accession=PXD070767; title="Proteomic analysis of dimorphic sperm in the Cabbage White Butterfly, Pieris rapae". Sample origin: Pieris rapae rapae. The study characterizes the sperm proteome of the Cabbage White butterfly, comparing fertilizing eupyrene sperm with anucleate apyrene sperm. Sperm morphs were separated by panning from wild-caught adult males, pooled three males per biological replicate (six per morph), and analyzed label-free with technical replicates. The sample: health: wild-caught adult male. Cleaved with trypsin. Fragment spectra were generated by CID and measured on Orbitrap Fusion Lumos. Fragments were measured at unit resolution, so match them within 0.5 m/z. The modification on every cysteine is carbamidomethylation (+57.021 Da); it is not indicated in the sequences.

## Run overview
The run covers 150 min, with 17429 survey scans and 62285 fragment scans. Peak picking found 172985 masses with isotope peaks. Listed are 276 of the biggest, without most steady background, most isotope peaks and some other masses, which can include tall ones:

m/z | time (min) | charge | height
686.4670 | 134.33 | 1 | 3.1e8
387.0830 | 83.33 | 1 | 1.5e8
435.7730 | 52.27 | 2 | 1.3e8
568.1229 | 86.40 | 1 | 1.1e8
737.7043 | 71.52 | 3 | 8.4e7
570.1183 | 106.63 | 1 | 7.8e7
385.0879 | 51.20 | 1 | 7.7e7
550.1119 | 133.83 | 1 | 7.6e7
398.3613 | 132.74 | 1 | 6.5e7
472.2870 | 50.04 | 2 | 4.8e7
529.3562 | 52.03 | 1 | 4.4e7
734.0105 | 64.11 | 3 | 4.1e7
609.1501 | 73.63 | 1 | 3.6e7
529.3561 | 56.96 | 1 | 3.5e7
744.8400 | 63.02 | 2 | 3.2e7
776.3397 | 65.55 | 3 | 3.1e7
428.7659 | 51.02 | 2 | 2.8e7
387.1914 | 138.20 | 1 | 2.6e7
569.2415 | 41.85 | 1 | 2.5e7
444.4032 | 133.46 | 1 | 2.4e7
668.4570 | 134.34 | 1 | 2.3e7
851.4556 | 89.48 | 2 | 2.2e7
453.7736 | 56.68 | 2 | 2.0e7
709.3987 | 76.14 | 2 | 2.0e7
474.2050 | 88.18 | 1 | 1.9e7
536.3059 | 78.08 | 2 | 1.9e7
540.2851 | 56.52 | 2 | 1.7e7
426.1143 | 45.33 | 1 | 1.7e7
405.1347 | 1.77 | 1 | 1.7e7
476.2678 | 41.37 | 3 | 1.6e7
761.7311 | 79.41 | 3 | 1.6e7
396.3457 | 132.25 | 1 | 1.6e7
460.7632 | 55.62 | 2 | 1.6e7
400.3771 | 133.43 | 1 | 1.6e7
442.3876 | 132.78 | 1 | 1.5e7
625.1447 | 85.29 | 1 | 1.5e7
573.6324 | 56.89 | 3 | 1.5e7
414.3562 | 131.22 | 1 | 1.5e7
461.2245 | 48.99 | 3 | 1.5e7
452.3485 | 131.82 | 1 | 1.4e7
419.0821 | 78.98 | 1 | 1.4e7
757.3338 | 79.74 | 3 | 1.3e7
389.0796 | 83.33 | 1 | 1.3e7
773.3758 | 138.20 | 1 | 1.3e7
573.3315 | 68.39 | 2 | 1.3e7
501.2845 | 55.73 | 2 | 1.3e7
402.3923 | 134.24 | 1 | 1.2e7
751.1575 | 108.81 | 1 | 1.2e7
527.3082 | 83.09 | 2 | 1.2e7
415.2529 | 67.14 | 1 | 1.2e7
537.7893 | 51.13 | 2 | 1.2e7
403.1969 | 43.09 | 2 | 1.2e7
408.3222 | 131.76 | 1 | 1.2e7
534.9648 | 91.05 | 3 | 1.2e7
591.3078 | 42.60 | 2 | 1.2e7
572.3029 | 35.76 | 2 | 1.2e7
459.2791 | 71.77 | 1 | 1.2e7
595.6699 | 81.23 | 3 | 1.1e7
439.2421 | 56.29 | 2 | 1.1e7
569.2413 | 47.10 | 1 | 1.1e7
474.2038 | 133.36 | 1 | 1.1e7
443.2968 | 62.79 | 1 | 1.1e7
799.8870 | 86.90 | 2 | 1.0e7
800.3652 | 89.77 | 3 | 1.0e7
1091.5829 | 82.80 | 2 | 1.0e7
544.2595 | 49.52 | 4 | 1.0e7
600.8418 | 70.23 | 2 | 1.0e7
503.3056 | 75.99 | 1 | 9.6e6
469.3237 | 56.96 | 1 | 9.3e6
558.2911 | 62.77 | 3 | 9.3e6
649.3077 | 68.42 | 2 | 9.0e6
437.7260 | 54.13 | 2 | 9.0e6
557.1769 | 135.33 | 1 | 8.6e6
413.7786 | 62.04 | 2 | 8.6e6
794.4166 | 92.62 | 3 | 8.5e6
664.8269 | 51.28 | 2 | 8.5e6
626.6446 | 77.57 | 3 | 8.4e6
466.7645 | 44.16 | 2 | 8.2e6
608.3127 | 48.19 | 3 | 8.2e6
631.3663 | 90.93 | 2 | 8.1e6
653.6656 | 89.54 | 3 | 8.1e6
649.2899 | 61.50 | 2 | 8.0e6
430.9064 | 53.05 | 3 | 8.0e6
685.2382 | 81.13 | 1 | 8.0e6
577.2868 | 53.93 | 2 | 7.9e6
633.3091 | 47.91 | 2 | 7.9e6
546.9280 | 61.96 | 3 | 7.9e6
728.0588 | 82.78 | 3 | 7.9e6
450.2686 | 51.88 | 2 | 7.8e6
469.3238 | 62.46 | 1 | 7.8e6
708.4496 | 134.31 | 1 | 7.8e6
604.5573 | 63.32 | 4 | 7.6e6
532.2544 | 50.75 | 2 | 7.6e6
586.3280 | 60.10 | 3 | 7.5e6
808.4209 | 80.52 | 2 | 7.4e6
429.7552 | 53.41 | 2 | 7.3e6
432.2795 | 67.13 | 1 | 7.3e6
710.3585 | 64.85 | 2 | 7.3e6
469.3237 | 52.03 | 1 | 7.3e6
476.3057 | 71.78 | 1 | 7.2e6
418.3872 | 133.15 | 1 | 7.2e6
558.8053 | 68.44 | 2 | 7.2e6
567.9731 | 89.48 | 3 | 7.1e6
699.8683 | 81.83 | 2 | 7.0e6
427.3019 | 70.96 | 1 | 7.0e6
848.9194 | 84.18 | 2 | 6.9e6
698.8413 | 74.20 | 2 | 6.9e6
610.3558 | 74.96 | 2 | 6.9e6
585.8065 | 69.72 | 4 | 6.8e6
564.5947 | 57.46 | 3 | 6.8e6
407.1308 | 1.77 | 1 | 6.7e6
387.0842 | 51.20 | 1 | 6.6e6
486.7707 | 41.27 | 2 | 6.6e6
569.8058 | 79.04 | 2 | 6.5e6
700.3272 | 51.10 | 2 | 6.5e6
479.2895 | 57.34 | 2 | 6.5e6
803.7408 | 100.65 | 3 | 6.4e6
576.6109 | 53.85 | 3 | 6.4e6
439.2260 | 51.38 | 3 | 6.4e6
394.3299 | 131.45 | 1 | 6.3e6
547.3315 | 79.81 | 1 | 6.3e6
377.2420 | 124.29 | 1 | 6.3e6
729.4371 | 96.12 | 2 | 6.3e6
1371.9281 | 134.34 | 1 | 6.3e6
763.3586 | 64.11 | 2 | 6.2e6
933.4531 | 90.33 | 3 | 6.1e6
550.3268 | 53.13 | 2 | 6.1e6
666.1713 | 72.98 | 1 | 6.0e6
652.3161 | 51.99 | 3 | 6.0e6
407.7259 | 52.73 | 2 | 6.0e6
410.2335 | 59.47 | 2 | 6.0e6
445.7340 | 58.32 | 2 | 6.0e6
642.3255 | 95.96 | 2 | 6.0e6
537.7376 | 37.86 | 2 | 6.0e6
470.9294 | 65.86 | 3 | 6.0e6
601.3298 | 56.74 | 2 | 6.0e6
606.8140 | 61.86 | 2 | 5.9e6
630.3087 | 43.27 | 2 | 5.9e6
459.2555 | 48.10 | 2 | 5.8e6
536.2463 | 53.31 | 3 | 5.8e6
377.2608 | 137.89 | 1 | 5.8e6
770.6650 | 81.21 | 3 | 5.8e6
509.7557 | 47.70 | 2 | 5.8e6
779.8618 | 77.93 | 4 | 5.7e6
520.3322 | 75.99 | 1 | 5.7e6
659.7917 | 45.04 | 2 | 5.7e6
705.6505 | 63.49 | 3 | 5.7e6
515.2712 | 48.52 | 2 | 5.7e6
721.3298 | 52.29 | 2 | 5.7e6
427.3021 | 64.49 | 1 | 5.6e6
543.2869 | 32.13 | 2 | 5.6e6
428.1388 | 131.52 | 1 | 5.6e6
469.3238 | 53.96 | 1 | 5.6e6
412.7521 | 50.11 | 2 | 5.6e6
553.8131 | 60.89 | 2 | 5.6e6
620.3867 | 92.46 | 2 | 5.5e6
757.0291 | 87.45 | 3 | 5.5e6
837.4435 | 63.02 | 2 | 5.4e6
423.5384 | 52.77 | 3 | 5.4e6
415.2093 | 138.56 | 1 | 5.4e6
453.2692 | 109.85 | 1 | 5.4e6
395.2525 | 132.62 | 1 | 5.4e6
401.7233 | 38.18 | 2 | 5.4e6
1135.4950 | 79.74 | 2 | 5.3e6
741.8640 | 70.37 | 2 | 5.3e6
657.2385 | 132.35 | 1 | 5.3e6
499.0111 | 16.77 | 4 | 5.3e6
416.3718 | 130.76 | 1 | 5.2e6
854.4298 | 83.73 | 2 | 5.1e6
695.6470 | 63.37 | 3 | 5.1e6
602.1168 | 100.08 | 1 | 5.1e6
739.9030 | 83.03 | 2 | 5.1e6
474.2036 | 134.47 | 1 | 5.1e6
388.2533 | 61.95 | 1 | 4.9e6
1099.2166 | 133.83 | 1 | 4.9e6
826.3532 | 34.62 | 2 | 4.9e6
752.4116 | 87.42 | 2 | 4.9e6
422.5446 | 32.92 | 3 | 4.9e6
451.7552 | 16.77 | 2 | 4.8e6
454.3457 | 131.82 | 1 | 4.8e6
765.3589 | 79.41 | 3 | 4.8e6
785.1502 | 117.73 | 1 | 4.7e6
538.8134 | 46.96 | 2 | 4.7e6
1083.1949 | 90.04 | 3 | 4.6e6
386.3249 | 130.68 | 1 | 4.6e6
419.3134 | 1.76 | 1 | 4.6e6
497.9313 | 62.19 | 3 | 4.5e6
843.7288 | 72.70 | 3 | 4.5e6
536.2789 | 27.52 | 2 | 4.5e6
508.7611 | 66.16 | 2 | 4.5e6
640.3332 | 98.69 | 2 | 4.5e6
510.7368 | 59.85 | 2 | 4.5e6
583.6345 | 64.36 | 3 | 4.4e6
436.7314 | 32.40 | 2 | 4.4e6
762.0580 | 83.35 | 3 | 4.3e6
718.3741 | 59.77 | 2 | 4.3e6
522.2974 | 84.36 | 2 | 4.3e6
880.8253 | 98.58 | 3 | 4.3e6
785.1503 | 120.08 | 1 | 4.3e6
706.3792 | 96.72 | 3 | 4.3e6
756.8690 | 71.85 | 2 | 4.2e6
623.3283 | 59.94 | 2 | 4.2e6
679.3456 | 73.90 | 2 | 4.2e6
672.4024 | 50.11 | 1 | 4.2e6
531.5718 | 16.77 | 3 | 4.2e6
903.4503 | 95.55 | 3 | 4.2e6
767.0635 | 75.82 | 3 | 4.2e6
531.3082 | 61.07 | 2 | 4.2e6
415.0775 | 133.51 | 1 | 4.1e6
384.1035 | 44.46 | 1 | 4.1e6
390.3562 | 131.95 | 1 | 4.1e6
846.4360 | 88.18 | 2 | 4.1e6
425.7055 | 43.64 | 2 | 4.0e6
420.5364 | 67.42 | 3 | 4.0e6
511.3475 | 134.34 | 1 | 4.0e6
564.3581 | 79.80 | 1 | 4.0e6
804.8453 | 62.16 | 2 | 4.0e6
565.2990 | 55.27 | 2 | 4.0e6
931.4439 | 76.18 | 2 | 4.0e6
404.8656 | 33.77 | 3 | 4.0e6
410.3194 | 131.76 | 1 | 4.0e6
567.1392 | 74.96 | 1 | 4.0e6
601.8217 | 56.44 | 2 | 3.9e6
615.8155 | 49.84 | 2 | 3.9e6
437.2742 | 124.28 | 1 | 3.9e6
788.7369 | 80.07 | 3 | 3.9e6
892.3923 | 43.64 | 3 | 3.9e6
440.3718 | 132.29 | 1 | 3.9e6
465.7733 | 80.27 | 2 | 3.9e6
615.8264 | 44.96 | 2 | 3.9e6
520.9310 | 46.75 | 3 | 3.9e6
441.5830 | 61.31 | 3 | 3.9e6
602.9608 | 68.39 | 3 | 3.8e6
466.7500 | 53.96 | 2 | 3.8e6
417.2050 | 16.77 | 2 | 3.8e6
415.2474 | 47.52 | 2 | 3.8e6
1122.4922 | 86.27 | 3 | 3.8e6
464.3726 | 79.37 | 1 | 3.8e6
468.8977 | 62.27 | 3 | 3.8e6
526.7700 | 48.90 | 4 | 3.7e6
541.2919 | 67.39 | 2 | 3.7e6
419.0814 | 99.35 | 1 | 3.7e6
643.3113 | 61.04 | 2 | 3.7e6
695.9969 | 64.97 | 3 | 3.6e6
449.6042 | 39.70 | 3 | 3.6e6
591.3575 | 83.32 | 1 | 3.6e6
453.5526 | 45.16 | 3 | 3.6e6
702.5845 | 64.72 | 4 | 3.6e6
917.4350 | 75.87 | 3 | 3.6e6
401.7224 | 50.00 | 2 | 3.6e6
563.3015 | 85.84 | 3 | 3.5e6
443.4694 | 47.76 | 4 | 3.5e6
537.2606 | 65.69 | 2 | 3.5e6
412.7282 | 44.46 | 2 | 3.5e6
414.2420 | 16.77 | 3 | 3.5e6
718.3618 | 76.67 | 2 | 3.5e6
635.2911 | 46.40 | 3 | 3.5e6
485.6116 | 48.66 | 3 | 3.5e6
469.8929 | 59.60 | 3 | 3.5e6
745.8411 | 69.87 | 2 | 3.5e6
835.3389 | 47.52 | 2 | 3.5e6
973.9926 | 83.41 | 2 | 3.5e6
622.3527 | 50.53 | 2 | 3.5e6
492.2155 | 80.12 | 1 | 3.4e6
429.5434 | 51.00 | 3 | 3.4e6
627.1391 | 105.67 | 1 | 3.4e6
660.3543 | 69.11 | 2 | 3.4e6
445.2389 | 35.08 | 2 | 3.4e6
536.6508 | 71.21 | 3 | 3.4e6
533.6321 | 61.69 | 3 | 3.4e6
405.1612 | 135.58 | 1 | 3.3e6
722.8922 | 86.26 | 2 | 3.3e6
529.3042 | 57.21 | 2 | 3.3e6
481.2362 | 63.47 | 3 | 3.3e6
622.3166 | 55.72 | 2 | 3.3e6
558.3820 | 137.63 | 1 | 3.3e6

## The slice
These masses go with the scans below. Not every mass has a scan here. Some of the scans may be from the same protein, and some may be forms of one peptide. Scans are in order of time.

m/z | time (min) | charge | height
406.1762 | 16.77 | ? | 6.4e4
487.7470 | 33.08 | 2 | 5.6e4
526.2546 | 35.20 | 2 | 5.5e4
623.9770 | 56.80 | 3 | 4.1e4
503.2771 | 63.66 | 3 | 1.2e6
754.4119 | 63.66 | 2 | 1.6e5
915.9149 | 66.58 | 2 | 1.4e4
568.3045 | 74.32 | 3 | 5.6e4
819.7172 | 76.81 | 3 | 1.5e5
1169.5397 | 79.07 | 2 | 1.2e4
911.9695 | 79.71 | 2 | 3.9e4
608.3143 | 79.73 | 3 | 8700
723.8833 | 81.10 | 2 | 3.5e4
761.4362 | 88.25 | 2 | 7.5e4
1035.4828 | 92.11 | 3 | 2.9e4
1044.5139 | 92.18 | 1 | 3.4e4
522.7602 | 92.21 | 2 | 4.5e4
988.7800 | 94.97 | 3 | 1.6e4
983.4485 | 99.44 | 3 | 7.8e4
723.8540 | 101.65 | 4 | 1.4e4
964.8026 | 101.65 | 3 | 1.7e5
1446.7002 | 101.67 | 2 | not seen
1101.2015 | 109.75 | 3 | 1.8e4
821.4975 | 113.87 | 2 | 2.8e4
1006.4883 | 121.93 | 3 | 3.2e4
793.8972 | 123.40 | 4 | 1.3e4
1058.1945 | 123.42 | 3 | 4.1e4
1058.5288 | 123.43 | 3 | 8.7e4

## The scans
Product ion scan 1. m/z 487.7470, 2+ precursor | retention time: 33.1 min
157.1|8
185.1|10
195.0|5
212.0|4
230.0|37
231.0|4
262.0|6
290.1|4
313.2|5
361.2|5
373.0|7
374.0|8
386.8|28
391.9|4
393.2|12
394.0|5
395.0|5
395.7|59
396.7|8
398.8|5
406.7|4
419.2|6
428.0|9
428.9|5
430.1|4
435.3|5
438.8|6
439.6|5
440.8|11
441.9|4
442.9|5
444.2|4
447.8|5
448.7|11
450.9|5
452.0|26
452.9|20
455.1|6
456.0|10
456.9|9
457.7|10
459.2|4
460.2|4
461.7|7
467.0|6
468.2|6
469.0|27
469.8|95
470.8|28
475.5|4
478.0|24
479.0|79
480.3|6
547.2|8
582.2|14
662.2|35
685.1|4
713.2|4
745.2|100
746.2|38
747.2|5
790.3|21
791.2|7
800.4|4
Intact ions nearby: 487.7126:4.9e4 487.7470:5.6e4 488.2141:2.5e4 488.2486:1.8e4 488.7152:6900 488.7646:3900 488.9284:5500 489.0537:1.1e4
Peak identities: 479.0: p-H2O++; 395.7: y7++; 662.2: y6; 386.8: y7-H2O++; 790.3: y7; 185.1: b2; 428.0: b4; 157.1: a2 or y1-H2O; 547.2: y5; 791.2: y7 M+1; 262.0: y2; 468.2: b5-NH3; 361.2: y3; 313.2: b3; 800.4: b8; 713.2: b7
Best match: ALQDGEVSR
Confidence: fairly confident
Source protein: Heat shock protein 70-6 (Hsp70-6, A0A8F2PYW2, Pieris rapae)

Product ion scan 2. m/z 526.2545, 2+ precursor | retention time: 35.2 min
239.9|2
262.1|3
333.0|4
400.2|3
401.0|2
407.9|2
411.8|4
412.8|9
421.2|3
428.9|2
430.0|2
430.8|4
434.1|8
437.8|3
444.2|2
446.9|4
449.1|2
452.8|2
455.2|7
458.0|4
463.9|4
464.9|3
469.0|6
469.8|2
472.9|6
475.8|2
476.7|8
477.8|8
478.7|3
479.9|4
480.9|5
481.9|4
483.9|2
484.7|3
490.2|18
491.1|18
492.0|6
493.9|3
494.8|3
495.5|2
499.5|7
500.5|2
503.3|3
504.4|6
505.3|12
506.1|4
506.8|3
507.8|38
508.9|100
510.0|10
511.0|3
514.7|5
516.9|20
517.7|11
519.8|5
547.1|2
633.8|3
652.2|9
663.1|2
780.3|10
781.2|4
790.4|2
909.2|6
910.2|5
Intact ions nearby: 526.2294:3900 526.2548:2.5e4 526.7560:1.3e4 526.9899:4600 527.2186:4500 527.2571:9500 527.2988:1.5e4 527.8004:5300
Peak identities: 516.9: p-H2O++; 491.1: y9++; 505.3: y5; 780.3: y7; 652.2: y6; 434.1: y4; 333.0: y3; 506.1: y5 M+1; 781.2: y7 M+1; 262.1: y2; 400.2: b4; 547.1: b5; 790.4: b8
Best match: AAEQFATADK
Confidence: confident
Source protein: Heat shock protein 70-6 (Hsp70-6, A0A8F2PYW2, Pieris rapae)

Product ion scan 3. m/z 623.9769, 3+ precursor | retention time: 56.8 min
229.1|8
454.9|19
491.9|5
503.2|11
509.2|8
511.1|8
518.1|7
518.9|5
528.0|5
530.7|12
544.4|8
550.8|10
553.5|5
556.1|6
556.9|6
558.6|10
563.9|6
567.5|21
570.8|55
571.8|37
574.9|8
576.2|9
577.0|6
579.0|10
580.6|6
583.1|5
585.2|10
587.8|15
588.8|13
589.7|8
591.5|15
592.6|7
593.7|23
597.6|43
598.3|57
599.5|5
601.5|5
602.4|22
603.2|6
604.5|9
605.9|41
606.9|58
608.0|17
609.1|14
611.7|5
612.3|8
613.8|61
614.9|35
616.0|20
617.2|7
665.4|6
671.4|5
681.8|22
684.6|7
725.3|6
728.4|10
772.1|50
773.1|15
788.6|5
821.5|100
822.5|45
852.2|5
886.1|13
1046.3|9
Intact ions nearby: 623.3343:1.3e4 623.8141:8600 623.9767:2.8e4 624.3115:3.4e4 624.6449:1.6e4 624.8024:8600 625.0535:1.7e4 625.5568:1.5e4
Peak identities: 821.5: y15++; 570.8: b11++; 772.1: y14++; 886.1: y16++; 728.4: b7 or y13++; 576.2: y5-NH3; 229.1: b2; 511.1: b5-H2O; 671.4: y12++
Best match: VEVSNQAEGILHDTETK
Confidence: fairly confident
Source protein: Heat shock protein 70-6 (Hsp70-6, A0A8F2PYW2, Pieris rapae)

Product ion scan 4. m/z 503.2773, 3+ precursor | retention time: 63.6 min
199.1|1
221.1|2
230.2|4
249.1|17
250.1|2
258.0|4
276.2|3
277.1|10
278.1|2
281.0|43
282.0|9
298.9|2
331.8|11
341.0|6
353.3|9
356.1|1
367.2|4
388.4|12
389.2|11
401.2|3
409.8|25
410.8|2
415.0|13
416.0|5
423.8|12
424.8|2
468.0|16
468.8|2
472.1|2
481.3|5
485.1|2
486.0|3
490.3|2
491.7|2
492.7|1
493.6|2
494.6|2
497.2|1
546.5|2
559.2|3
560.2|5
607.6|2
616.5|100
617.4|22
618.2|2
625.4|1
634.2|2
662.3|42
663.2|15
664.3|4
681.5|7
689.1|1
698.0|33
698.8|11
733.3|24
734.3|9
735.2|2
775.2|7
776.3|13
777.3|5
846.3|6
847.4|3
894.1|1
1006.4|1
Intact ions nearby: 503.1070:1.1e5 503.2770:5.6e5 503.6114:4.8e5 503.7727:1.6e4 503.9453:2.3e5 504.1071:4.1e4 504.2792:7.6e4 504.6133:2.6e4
Peak identities: 616.5: y10++; 662.3: y5; 698.0: y11++; 733.3: b6; 249.1: a2; 663.2: y5 M+1; 388.4: y6++; 423.8: b7++; 331.8: y5++; 277.1: b2; 734.3: b6 M+1; 775.2: y6; 681.5: b11++; 846.3: b7; 560.2: b9++; 258.0: y2-H2O; 367.2: b6++; 276.2: y2; 559.2: y9++; 847.4: b7 M+1; 1006.4: b8
Best match: LYNKDVICIIEK
Confidence: confident
Source protein: Seminal fluid protein HACP030 (PMACD_LOCUS2189, A0A821MYR3, Pieris macdunnoughi)

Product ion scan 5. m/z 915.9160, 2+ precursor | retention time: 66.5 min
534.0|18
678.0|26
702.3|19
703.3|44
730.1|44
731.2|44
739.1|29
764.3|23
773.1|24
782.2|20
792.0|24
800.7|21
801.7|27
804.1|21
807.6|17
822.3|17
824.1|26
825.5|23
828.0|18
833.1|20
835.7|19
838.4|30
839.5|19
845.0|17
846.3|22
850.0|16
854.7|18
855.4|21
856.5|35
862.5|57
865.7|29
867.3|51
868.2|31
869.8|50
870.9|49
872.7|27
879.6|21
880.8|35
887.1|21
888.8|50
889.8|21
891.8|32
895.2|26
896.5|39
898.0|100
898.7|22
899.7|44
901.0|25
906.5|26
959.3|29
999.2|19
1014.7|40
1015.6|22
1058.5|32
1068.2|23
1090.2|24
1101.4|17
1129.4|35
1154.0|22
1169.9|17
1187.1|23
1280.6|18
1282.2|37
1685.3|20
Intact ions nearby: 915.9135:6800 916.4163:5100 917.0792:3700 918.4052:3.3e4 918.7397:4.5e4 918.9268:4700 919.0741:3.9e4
Peak identities: 730.1: y7; 1129.4: y11; 1058.5: y10; 959.3: y9; 773.1: b6; 855.4: b7-NH3; 702.3: b5; 1280.6: b11-NH3; 534.0: y5; 1101.4: b9
Best match: YNFNYAVNDPVTGDNK
Confidence: fairly confident
Source protein: Cuticle protein (PIBRA_LOCUS236, A0A9P0WTS0, Pieris brassicae)

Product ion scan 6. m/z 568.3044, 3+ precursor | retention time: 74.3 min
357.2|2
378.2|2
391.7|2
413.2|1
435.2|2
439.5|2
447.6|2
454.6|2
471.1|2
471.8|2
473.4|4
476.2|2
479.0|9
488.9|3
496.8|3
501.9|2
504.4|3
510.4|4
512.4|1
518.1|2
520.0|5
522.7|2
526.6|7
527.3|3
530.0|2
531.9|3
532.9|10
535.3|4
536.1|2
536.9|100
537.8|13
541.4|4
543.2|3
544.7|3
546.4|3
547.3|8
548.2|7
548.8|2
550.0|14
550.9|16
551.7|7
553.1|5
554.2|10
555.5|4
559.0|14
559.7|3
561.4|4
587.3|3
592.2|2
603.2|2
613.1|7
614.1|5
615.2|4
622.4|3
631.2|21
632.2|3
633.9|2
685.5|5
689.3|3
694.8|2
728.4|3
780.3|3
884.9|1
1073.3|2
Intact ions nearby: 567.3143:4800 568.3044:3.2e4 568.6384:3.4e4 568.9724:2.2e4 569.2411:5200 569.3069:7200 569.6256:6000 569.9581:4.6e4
Peak identities: nothing assigned
Best match: unknown

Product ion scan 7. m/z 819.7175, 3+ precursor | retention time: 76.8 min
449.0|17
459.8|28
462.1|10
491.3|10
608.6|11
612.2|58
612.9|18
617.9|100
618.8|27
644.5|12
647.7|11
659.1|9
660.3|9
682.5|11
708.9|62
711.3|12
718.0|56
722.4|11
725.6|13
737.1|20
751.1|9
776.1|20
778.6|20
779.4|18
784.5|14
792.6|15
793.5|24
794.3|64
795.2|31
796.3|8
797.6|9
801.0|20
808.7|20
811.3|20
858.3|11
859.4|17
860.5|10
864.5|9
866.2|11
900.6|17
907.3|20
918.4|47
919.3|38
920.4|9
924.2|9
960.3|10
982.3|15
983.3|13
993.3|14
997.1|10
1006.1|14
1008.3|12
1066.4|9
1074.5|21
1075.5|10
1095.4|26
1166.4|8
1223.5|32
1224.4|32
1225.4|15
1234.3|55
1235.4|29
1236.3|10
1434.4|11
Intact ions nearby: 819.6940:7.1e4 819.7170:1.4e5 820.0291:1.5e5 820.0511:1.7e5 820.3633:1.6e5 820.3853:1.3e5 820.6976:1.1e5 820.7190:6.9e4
Peak identities: 617.9: y10++; 794.3: y6; 708.9: y17+++; 612.2: b10++; 1234.3: y10; 1223.5: b10; 795.2: y6 M+1; 1235.4: y10 M+1; 1095.4: b9; 907.3: y7; 737.1: y5; 776.1: b13++ or y6-H2O; 982.3: b8; 1008.3: y8; 462.1: y3 or b4
Best match: FADKEDLYLQPETIGCDTWR
Confidence: fairly confident
Source protein: Uncharacterized protein (PIBRA_LOCUS2436, A0A9P0T8P5, Pieris brassicae)

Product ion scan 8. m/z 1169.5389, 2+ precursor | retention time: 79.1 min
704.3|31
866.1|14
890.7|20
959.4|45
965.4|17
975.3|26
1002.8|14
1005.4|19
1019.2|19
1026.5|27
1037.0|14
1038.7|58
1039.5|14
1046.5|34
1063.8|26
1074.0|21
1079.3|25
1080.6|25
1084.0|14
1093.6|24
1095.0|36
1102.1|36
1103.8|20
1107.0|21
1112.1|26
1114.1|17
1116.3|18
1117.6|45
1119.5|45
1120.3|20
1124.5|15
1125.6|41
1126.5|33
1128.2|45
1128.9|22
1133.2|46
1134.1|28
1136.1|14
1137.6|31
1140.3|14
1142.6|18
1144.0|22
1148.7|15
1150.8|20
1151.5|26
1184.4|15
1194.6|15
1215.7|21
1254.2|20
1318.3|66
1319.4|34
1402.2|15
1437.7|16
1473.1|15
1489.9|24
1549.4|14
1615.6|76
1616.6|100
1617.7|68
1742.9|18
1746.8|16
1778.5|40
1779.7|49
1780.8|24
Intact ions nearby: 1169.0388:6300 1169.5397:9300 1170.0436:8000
Peak identities: 1615.6: y15; 1318.3: y12; 1038.7: y19++; 1779.7: y16 M+1; 959.4: y9; 1778.5: y16; 1319.4: y12 M+1; 704.3: y6; 1019.2: b9; 1116.3: b10
Best match: CTPTVYPAEPFDPASDAETLR via the M+1 peak
Confidence: fairly confident
Source protein: Annexin (PIBRA_LOCUS4701, A0A9P0TEJ9, Pieris brassicae)

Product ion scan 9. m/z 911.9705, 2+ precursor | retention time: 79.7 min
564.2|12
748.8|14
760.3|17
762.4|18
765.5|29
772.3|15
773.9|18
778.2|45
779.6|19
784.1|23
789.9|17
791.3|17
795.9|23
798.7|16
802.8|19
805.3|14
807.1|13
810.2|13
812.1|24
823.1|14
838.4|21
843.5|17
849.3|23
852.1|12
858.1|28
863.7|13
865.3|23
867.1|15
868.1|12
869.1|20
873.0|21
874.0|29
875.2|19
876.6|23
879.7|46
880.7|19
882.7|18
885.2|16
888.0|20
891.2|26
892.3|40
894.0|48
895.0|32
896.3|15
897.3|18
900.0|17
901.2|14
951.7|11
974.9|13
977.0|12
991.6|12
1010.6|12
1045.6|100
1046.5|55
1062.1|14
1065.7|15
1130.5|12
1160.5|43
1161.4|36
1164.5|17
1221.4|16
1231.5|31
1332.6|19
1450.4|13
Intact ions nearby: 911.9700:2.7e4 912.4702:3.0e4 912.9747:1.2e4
Peak identities: 1045.6: y10; 1046.5: y10 M+1; 778.2: b7; 1160.5: y11; 1161.4: y11 M+1; 1231.5: y12; 849.3: y8; 1332.6: y13; 762.4: y7; 760.3: b7-H2O; 564.2: a5
Best match: IVDYTADPVSGFNAVVR
Confidence: confident
Source protein: Cuticle protein (PIBRA_LOCUS236, A0A9P0WTS0, Pieris brassicae)

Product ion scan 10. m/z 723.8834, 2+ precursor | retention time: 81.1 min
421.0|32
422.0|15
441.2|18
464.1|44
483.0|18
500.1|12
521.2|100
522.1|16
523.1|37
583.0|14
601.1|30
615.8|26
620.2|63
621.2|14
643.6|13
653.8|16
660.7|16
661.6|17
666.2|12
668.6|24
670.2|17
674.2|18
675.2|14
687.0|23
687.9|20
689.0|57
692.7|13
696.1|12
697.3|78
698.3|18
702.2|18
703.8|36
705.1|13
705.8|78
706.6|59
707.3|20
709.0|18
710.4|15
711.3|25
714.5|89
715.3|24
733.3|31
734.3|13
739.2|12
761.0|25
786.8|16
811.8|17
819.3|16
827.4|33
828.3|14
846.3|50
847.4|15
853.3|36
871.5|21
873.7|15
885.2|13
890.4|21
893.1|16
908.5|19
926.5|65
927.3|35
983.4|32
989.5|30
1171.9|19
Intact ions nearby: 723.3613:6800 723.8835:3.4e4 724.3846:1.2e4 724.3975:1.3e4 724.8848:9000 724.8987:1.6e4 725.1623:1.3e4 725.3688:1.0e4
Peak identities: 521.2: y5; 926.5: b9; 620.2: y6; 846.3: y8; 464.1: y4; 827.4: b8; 983.4: b10; 733.3: y7; 601.1: b6; 615.8: y12++; 522.1: y5 M+1; 847.4: y8 M+1; 828.3: b8 M+1; 621.2: y6 M+1; 734.3: y7 M+1
Best match: TDVGEVLLVGGMTR
Confidence: confident
Source protein: Heat shock protein 70-6 (Hsp70-6, A0A8F2PYW2, Pieris rapae)

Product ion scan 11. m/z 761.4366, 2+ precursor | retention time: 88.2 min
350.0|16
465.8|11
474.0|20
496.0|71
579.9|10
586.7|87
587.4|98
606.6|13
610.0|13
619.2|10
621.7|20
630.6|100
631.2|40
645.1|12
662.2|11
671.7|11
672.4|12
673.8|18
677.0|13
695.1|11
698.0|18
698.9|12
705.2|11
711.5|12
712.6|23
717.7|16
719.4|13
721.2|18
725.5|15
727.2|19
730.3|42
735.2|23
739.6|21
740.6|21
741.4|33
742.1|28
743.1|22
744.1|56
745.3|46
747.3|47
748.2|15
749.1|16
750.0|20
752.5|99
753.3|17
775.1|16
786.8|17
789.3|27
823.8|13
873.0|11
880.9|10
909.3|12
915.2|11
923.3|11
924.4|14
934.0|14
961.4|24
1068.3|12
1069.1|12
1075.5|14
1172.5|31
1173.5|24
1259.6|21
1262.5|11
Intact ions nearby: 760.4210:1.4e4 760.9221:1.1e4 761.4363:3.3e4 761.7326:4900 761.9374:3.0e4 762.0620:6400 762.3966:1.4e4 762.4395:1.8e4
Peak identities: 630.6: y12++; 752.5: p-H2O++; 586.7: y11++; 747.3: y7; 1172.5: y11; 1173.5: y11 M+1; 1259.6: y12; 350.0: b3; 775.1: b7; 748.2: y7 M+1; 1075.5: y10; 645.1: b6-NH3; 1262.5: b12; 662.2: b6; 619.2: y5
Best match: VYSPSQIGAFVLIK
Confidence: leaning
Source protein: Heat shock protein 70-6 (Hsp70-6, A0A8F2PYW2, Pieris rapae), if the peptide is right

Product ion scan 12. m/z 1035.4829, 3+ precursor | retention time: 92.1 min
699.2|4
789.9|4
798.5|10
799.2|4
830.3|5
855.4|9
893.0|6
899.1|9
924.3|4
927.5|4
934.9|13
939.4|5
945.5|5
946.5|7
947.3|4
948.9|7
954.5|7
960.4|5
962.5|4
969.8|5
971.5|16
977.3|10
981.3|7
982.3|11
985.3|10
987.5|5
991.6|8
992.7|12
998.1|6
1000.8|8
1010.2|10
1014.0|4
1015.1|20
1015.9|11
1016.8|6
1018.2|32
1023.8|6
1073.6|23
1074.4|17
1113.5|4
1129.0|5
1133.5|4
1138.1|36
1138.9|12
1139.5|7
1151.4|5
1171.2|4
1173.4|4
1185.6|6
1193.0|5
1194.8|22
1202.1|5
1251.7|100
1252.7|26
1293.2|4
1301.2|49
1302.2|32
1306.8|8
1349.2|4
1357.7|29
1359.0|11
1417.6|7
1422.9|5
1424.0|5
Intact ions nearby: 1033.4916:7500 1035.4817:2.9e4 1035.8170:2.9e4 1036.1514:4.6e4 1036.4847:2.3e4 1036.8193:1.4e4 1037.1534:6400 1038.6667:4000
Peak identities: 1251.7: y20++; 1301.2: y21++; 1138.1: y18++; 1357.7: y22++; 1194.8: y19++ or b20++; 934.9: y15++; 992.7: y16++; 798.5: y13++ or y7-H2O; 855.4: y14++; 946.5: y8-NH3; 945.5: y8-H2O; 830.3: b8; 947.3: y8-NH3 M+1
Best match: TGTMLVNLQYDCIDNWCGFVSTPTRR
Confidence: fairly confident
Source protein: Seminal fluid protein HACP030 (PMACD_LOCUS2189, A0A821MYR3, Pieris macdunnoughi)

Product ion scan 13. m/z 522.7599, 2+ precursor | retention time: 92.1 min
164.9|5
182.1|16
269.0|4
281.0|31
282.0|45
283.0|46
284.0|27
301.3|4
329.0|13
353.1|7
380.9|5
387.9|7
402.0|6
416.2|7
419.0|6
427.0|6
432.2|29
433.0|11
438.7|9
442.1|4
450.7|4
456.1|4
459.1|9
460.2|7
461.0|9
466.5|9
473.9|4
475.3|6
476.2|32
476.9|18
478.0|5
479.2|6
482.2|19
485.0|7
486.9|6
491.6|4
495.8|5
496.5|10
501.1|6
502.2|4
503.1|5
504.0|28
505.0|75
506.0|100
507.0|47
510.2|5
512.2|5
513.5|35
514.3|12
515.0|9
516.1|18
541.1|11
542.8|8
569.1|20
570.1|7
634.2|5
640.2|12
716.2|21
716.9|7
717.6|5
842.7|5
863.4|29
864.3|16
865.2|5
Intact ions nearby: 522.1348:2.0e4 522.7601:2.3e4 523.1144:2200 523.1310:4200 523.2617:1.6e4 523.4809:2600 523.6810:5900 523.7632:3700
Peak identities: 513.5: p-H2O++; 476.2: y3; 863.4: b9; 716.2: b8; 569.1: b7; 864.3: b9 M+1; 182.1: y1 or b2-H2O; 329.0: y2; 570.1: b7 M+1; 456.1: b6
Best match: QAAGGAIFFY
Confidence: confident
Source protein: Uncharacterized protein (PIBRA_LOCUS2436, A0A9P0T8P5, Pieris brassicae)

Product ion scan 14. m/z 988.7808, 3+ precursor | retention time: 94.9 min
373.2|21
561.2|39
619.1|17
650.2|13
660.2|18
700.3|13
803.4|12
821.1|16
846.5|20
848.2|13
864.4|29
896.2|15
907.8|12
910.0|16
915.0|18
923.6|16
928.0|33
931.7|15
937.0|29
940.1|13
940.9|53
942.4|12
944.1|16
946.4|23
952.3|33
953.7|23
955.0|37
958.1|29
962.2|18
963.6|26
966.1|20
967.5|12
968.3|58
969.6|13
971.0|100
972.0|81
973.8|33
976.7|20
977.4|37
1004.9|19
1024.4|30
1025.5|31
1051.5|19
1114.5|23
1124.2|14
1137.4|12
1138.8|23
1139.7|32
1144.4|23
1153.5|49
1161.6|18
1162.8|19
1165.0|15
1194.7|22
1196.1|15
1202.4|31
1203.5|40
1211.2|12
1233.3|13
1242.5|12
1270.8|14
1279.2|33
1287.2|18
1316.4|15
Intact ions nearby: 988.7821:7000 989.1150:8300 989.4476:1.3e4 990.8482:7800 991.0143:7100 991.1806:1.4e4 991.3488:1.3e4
Peak identities: 971.0: b16++; 561.2: y5; 1279.2: y21++; 1202.4: b20++; 1024.4: y9; 864.4: y8; 946.4: a9; 373.2: y3; 846.5: b8 or y8-H2O; 660.2: y6; 619.1: b6; 821.1: b14++; 1137.4: b10
Best match: TGTM[Oxidation]LVNLQYDCIDNWCGFVSTPTR
Confidence: fairly confident
Source protein: Seminal fluid protein HACP030 (PMACD_LOCUS2189, A0A821MYR3, Pieris macdunnoughi)

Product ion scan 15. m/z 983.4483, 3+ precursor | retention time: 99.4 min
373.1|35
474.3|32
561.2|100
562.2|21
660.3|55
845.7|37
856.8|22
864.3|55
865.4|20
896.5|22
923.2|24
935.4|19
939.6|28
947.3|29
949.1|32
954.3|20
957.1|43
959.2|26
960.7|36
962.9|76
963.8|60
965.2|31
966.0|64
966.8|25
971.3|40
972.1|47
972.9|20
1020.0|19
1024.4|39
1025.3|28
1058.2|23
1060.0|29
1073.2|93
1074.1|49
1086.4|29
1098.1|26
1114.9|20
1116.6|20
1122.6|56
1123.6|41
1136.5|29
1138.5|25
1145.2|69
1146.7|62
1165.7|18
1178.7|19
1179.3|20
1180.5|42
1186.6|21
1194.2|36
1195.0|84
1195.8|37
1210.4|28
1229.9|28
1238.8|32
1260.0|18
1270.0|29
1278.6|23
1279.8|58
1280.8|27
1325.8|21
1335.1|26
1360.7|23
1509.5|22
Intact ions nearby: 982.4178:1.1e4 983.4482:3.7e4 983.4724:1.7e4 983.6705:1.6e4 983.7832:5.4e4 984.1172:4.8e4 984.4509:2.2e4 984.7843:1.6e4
Against scan 14, this peptide measures about 16.00 Da lighter. Shared peaks include scan 14's y3, y5, y6, y8 and y9. Moved by the same mass, divided by the ion's charge: scan 14's b16++ to 962.9.
Peak identities: 561.2: y5; 1195.0: b20++; 962.9: b16++; 1145.2: b19++; 1279.8: y21++; 864.3: y8; 660.3: y6; 1024.4: y9; 373.1: y3; 474.3: y4; 1060.0: y17++; 1025.3: y9 M+1; 1210.4: y10; 856.8: y14++; 1509.5: b13; 562.2: y5 M+1; 865.4: y8 M+1; 1116.6: y18++
Best match: TGTMLVNLQYDCIDNWCGFVSTPTR
Confidence: confident
Source protein: Seminal fluid protein HACP030 (PMACD_LOCUS2189, A0A821MYR3, Pieris macdunnoughi)

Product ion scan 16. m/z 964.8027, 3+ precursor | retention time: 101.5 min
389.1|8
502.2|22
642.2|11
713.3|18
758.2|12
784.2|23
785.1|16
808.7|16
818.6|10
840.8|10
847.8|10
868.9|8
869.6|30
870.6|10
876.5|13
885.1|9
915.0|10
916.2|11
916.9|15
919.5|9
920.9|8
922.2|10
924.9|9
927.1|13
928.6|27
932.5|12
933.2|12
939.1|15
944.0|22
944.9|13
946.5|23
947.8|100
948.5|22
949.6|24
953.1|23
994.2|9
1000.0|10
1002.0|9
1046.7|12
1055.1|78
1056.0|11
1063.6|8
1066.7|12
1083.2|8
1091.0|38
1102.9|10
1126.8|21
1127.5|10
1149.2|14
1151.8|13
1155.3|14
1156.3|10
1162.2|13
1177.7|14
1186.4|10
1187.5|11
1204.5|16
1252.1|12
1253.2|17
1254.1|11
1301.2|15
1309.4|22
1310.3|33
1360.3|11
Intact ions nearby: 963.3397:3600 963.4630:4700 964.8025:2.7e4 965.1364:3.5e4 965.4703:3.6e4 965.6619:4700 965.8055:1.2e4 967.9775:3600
Peak identities: 1055.1: y19++; 869.6: y15++; 784.2: b9; 502.2: y4; 713.3: b8; 1155.3: b13; 642.2: b7; 1156.3: b13 M+1; 389.1: y3
Best match: ADAEALAAAGEGQWGTDESVFNSILITR
Confidence: fairly confident
Source protein: Annexin (PIBRA_LOCUS4701, A0A9P0TEJ9, Pieris brassicae)

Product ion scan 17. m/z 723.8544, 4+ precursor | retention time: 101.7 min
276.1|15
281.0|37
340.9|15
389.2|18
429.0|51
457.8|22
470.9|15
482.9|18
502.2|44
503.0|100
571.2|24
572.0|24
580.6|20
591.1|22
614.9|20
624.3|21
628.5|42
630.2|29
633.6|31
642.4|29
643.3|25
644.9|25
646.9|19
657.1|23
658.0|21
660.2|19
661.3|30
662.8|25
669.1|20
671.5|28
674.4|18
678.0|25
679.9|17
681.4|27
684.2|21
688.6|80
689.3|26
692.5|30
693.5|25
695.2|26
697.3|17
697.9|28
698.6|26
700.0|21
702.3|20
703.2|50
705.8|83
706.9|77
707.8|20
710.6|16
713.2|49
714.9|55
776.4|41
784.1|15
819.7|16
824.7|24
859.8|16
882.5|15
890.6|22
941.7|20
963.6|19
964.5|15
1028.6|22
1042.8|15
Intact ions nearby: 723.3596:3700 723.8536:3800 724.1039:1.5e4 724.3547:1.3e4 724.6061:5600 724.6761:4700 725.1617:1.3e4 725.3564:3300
The same neutral mass as scan 16, at another charge and at about the same time. Recurring here: scan 16's b7, b8, b9, y3 and y4.
Peak identities: 713.2: b8; 502.2: y4; 776.4: y14++; 642.4: b7; 695.2: b8-H2O; 571.2: b6; 700.0: b15++; 702.3: y6; 963.6: y8; 389.2: y3; 276.1: y2; 784.1: b9; 964.5: y8 M+1
Best match: ADAEALAAAGEGQWGTDESVFNSILITR
Confidence: fairly confident
Source protein: Annexin (PIBRA_LOCUS4701, A0A9P0TEJ9, Pieris brassicae)

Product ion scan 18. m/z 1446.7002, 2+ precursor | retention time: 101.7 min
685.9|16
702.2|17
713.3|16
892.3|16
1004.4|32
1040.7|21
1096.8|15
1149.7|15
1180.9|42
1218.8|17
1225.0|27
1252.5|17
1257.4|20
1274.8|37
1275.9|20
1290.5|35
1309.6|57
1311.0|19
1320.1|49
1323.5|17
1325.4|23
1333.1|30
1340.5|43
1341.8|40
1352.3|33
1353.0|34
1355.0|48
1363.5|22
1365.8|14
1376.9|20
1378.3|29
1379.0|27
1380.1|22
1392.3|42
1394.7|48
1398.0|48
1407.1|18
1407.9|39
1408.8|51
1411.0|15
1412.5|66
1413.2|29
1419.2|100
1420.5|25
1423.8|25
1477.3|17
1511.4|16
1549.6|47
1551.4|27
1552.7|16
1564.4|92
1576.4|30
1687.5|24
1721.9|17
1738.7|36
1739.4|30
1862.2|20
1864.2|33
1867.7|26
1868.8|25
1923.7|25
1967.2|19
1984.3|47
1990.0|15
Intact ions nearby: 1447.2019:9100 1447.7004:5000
Peak identities: 1341.8: b14; 1323.5: b14-H2O; 702.2: y6; 713.3: b8; 1149.7: y10; 1411.0: y27++
Best match: ADAEALAAAGEGQWGTDESVFNSILITR
Confidence: tentative
Source protein: Annexin (PIBRA_LOCUS4701, A0A9P0TEJ9, Pieris brassicae), if the peptide is right

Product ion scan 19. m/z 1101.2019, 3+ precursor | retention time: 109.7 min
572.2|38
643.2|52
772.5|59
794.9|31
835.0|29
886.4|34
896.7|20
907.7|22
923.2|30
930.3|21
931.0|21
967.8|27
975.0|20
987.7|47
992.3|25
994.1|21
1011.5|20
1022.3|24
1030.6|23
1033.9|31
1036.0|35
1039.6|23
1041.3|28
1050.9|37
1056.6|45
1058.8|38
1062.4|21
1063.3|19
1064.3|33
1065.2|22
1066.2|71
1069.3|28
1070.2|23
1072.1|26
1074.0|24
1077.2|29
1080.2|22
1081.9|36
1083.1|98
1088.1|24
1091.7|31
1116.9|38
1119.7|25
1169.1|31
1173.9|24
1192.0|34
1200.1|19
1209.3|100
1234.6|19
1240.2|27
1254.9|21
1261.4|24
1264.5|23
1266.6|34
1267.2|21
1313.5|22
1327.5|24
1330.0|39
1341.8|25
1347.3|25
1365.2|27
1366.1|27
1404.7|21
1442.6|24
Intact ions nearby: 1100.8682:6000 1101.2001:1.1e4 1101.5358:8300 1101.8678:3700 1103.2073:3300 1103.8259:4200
Peak identities: 1209.3: b23++; 772.5: y7 or y14++; 643.2: y6; 1330.0: b25++; 1116.9: b21++; 572.2: y5; 1173.9: b22++; 1442.6: y13; 930.3: b18++; 1200.1: b23-H2O++
Best match: TDMTLGAGFYN[Deamidated]ADEAAETPLYLALEAPQSLK
Confidence: tentative
Alternatives: TDMTLGAGFYNADEAAETPLYLALEAPQSLK via the M+1 peak, doubtful
Source protein: Carbonyl reductase (PMACD_LOCUS8821, A0A821T955, Pieris macdunnoughi), if the peptide is right

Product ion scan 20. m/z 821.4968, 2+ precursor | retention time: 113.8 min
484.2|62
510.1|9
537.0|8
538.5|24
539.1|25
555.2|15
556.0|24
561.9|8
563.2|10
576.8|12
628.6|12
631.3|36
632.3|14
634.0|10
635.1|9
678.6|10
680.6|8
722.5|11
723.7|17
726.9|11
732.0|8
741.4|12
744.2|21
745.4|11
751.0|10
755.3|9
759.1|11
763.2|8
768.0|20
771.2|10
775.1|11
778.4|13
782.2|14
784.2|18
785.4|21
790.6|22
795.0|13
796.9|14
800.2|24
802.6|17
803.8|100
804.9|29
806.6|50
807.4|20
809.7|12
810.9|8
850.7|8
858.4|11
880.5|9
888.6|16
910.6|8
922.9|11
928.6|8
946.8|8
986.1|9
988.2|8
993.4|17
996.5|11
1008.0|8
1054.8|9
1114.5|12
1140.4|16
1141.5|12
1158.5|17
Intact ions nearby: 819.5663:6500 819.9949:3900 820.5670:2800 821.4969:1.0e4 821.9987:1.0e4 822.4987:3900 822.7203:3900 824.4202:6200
Peak identities: 484.2: y4; 631.3: y5; 785.4: b7; 1158.5: b10; 632.3: y5 M+1; 1114.5: y9; 510.1: b5-H2O
Best match: SILTIQELIFPLVR
Confidence: leaning
Source protein: Carbonyl reductase (PMACD_LOCUS8821, A0A821T955, Pieris macdunnoughi), if the peptide is right

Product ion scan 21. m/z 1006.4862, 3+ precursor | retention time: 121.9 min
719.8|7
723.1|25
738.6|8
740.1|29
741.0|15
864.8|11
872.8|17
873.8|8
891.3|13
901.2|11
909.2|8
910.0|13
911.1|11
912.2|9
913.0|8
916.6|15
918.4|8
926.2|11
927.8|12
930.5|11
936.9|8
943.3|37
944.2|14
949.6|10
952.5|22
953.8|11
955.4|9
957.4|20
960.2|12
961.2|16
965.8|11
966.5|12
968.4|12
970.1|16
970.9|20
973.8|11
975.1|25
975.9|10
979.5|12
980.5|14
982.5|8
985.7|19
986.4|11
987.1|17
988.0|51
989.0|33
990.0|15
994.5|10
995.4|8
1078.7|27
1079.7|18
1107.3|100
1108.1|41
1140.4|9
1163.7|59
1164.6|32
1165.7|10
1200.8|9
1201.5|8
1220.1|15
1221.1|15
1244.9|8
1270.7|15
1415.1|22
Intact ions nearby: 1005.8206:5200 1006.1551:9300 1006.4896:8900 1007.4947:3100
Peak identities: 1107.3: y19++; 1163.7: y20++; 943.3: y25+++; 740.1: y12++; 1078.7: y18++; 985.7: y16++; 1220.1: y21++; 1270.7: y22++
Best match: STN[Deamidated]GDTLLGGEDFDNVIVNFLVDEFKR via the M+2 peak
Confidence: leaning
Source protein: Heat shock protein 70-6 (Hsp70-6, A0A8F2PYW2, Pieris rapae), if the peptide is right

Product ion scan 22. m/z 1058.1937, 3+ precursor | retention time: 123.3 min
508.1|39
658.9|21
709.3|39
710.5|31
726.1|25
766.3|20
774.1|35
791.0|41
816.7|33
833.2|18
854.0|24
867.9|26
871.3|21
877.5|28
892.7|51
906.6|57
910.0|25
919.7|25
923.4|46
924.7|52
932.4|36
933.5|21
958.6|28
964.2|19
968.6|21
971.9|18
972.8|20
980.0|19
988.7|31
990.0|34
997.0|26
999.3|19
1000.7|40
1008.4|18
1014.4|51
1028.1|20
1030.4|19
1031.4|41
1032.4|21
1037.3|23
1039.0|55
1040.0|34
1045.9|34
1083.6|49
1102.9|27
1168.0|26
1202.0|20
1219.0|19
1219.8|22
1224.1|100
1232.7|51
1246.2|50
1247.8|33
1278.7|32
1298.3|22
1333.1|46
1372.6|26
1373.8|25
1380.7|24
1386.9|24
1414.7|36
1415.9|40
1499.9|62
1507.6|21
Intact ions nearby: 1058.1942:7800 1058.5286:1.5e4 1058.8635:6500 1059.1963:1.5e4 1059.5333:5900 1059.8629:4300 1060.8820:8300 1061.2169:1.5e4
Peak identities: 1499.9: b28++; 1232.7: b23++; 1083.6: y9; 1333.1: b25++; 923.4: y8; 508.1: y4; 709.3: y6; 1414.7: b26++; 932.4: b18++; 1045.9: b20++; 988.7: b19++ or y17-H2O++; 867.9: b17++; 980.0: b19-H2O++; 1219.0: y22++; 833.2: y14++
Best match: ELHDAVAGIGTDEEAIIEILCTLSNYGIR
Confidence: fairly confident
Source protein: Annexin (PIBRA_LOCUS4701, A0A9P0TEJ9, Pieris brassicae)

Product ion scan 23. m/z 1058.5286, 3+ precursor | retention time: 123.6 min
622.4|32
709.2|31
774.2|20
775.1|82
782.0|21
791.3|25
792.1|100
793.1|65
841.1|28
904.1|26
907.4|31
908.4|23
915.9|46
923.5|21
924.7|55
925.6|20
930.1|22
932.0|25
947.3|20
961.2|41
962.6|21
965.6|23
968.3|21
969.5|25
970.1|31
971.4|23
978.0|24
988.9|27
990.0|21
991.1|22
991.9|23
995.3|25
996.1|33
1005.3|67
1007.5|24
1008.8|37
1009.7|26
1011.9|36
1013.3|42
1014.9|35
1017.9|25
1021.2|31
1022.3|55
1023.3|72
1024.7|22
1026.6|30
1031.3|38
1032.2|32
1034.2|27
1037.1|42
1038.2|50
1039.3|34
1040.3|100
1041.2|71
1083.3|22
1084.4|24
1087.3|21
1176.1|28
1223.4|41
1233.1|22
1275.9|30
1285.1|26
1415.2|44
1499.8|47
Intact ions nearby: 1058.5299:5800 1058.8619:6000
Peak identities: 1499.8: b28++; 1415.2: b26++; 622.4: y5; 709.2: y6; 1176.1: b22++; 1083.3: y9; 1233.1: b23++; 923.5: y8
Best match: ELHDAVAGIGTDEEAIIEILCTLSNYGIR via the M+1 peak
Confidence: leaning
Source protein: Annexin (PIBRA_LOCUS4701, A0A9P0TEJ9, Pieris brassicae), if the peptide is right

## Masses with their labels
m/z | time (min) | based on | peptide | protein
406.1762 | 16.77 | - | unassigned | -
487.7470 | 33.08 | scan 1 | ALQDGEVSR | Hsp70-6
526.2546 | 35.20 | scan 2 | AAEQFATADK | Hsp70-6
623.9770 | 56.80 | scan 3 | VEVSNQAEGILHDTETK | Hsp70-6
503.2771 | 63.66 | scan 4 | LYNKDVICIIEK | Seminal fluid protein HACP030 (A0A821MYR3)
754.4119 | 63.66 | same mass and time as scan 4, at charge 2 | LYNKDVICIIEK | Seminal fluid protein HACP030 (A0A821MYR3)
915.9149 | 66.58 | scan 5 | YNFNYAVNDPVTGDNK | Cuticle protein (A0A9P0WTS0)
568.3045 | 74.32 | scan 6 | unassigned | -
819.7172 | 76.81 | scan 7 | FADKEDLYLQPETIGCDTWR | Uncharacterized protein (A0A9P0T8P5)
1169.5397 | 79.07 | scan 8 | CTPTVYPAEPFDPASDAETLR via the M+1 peak | Annexin (A0A9P0TEJ9)
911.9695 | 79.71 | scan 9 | IVDYTADPVSGFNAVVR | Cuticle protein (A0A9P0WTS0)
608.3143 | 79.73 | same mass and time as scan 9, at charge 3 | IVDYTADPVSGFNAVVR | Cuticle protein (A0A9P0WTS0)
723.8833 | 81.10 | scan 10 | TDVGEVLLVGGMTR | Hsp70-6
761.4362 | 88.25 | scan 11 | VYSPSQIGAFVLIK (uncertain) | Hsp70-6, if the peptide is right
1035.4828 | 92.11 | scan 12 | TGTMLVNLQYDCIDNWCGFVSTPTRR | Seminal fluid protein HACP030 (A0A821MYR3)
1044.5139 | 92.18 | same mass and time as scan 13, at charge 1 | QAAGGAIFFY | Uncharacterized protein (A0A9P0T8P5)
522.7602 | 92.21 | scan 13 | QAAGGAIFFY | Uncharacterized protein (A0A9P0T8P5)
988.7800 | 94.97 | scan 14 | TGTM[Oxidation]LVNLQYDCIDNWCGFVSTPTR | Seminal fluid protein HACP030 (A0A821MYR3)
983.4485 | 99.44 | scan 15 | TGTMLVNLQYDCIDNWCGFVSTPTR | Seminal fluid protein HACP030 (A0A821MYR3)
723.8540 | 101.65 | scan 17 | ADAEALAAAGEGQWGTDESVFNSILITR | Annexin (A0A9P0TEJ9)
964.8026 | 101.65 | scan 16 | ADAEALAAAGEGQWGTDESVFNSILITR | Annexin (A0A9P0TEJ9)
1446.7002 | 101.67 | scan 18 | ADAEALAAAGEGQWGTDESVFNSILITR (uncertain) | Annexin (A0A9P0TEJ9), if the peptide is right
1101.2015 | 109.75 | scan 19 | TDMTLGAGFYN[Deamidated]ADEAAETPLYLALEAPQSLK (only a guess) | Carbonyl reductase (A0A821T955), if the peptide is right
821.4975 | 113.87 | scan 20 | SILTIQELIFPLVR (uncertain) | Carbonyl reductase (A0A821T955), if the peptide is right
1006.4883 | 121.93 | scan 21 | STN[Deamidated]GDTLLGGEDFDNVIVNFLVDEFKR via the M+2 peak (uncertain) | Hsp70-6, if the peptide is right
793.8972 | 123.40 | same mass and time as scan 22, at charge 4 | ELHDAVAGIGTDEEAIIEILCTLSNYGIR | Annexin (A0A9P0TEJ9)
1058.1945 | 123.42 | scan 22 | ELHDAVAGIGTDEEAIIEILCTLSNYGIR | Annexin (A0A9P0TEJ9)
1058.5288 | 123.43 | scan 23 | ELHDAVAGIGTDEEAIIEILCTLSNYGIR via the M+1 peak (uncertain) | Annexin (A0A9P0TEJ9), if the peptide is right

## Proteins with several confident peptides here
- Scans 1, 2, 3 and 10: 4 peptides of Heat shock protein 70-6 (Hsp70-6, A0A8F2PYW2, Pieris rapae). These scans cover residues 376-398, 571-580 and 586-602 of its 691 residues. Scans 11 and 21 may belong here too.
- Scans 4, 12, 14 and 15: 3 peptides of Seminal fluid protein HACP030 (PMACD_LOCUS2189, A0A821MYR3, Pieris macdunnoughi). These scans cover residues 18-29 and 204-229 of its 271 residues.
- Scans 5 and 9: 2 peptides of Cuticle protein (PIBRA_LOCUS236, A0A9P0WTS0, Pieris brassicae). These scans cover residues 37-52 and 78-94 of its 215 residues.
- Scans 7 and 13: 2 peptides of Uncharacterized protein (PIBRA_LOCUS2436, A0A9P0T8P5, Pieris brassicae). These scans cover residues 86-105 and 158-167 of its 167 residues.
- Scans 8, 16, 17 and 22: 3 peptides of Annexin (PIBRA_LOCUS4701, A0A9P0TEJ9, Pieris brassicae). These scans cover residues 27-47, 117-145 and 196-223 of its 339 residues. Scans 18 and 23 may belong here too.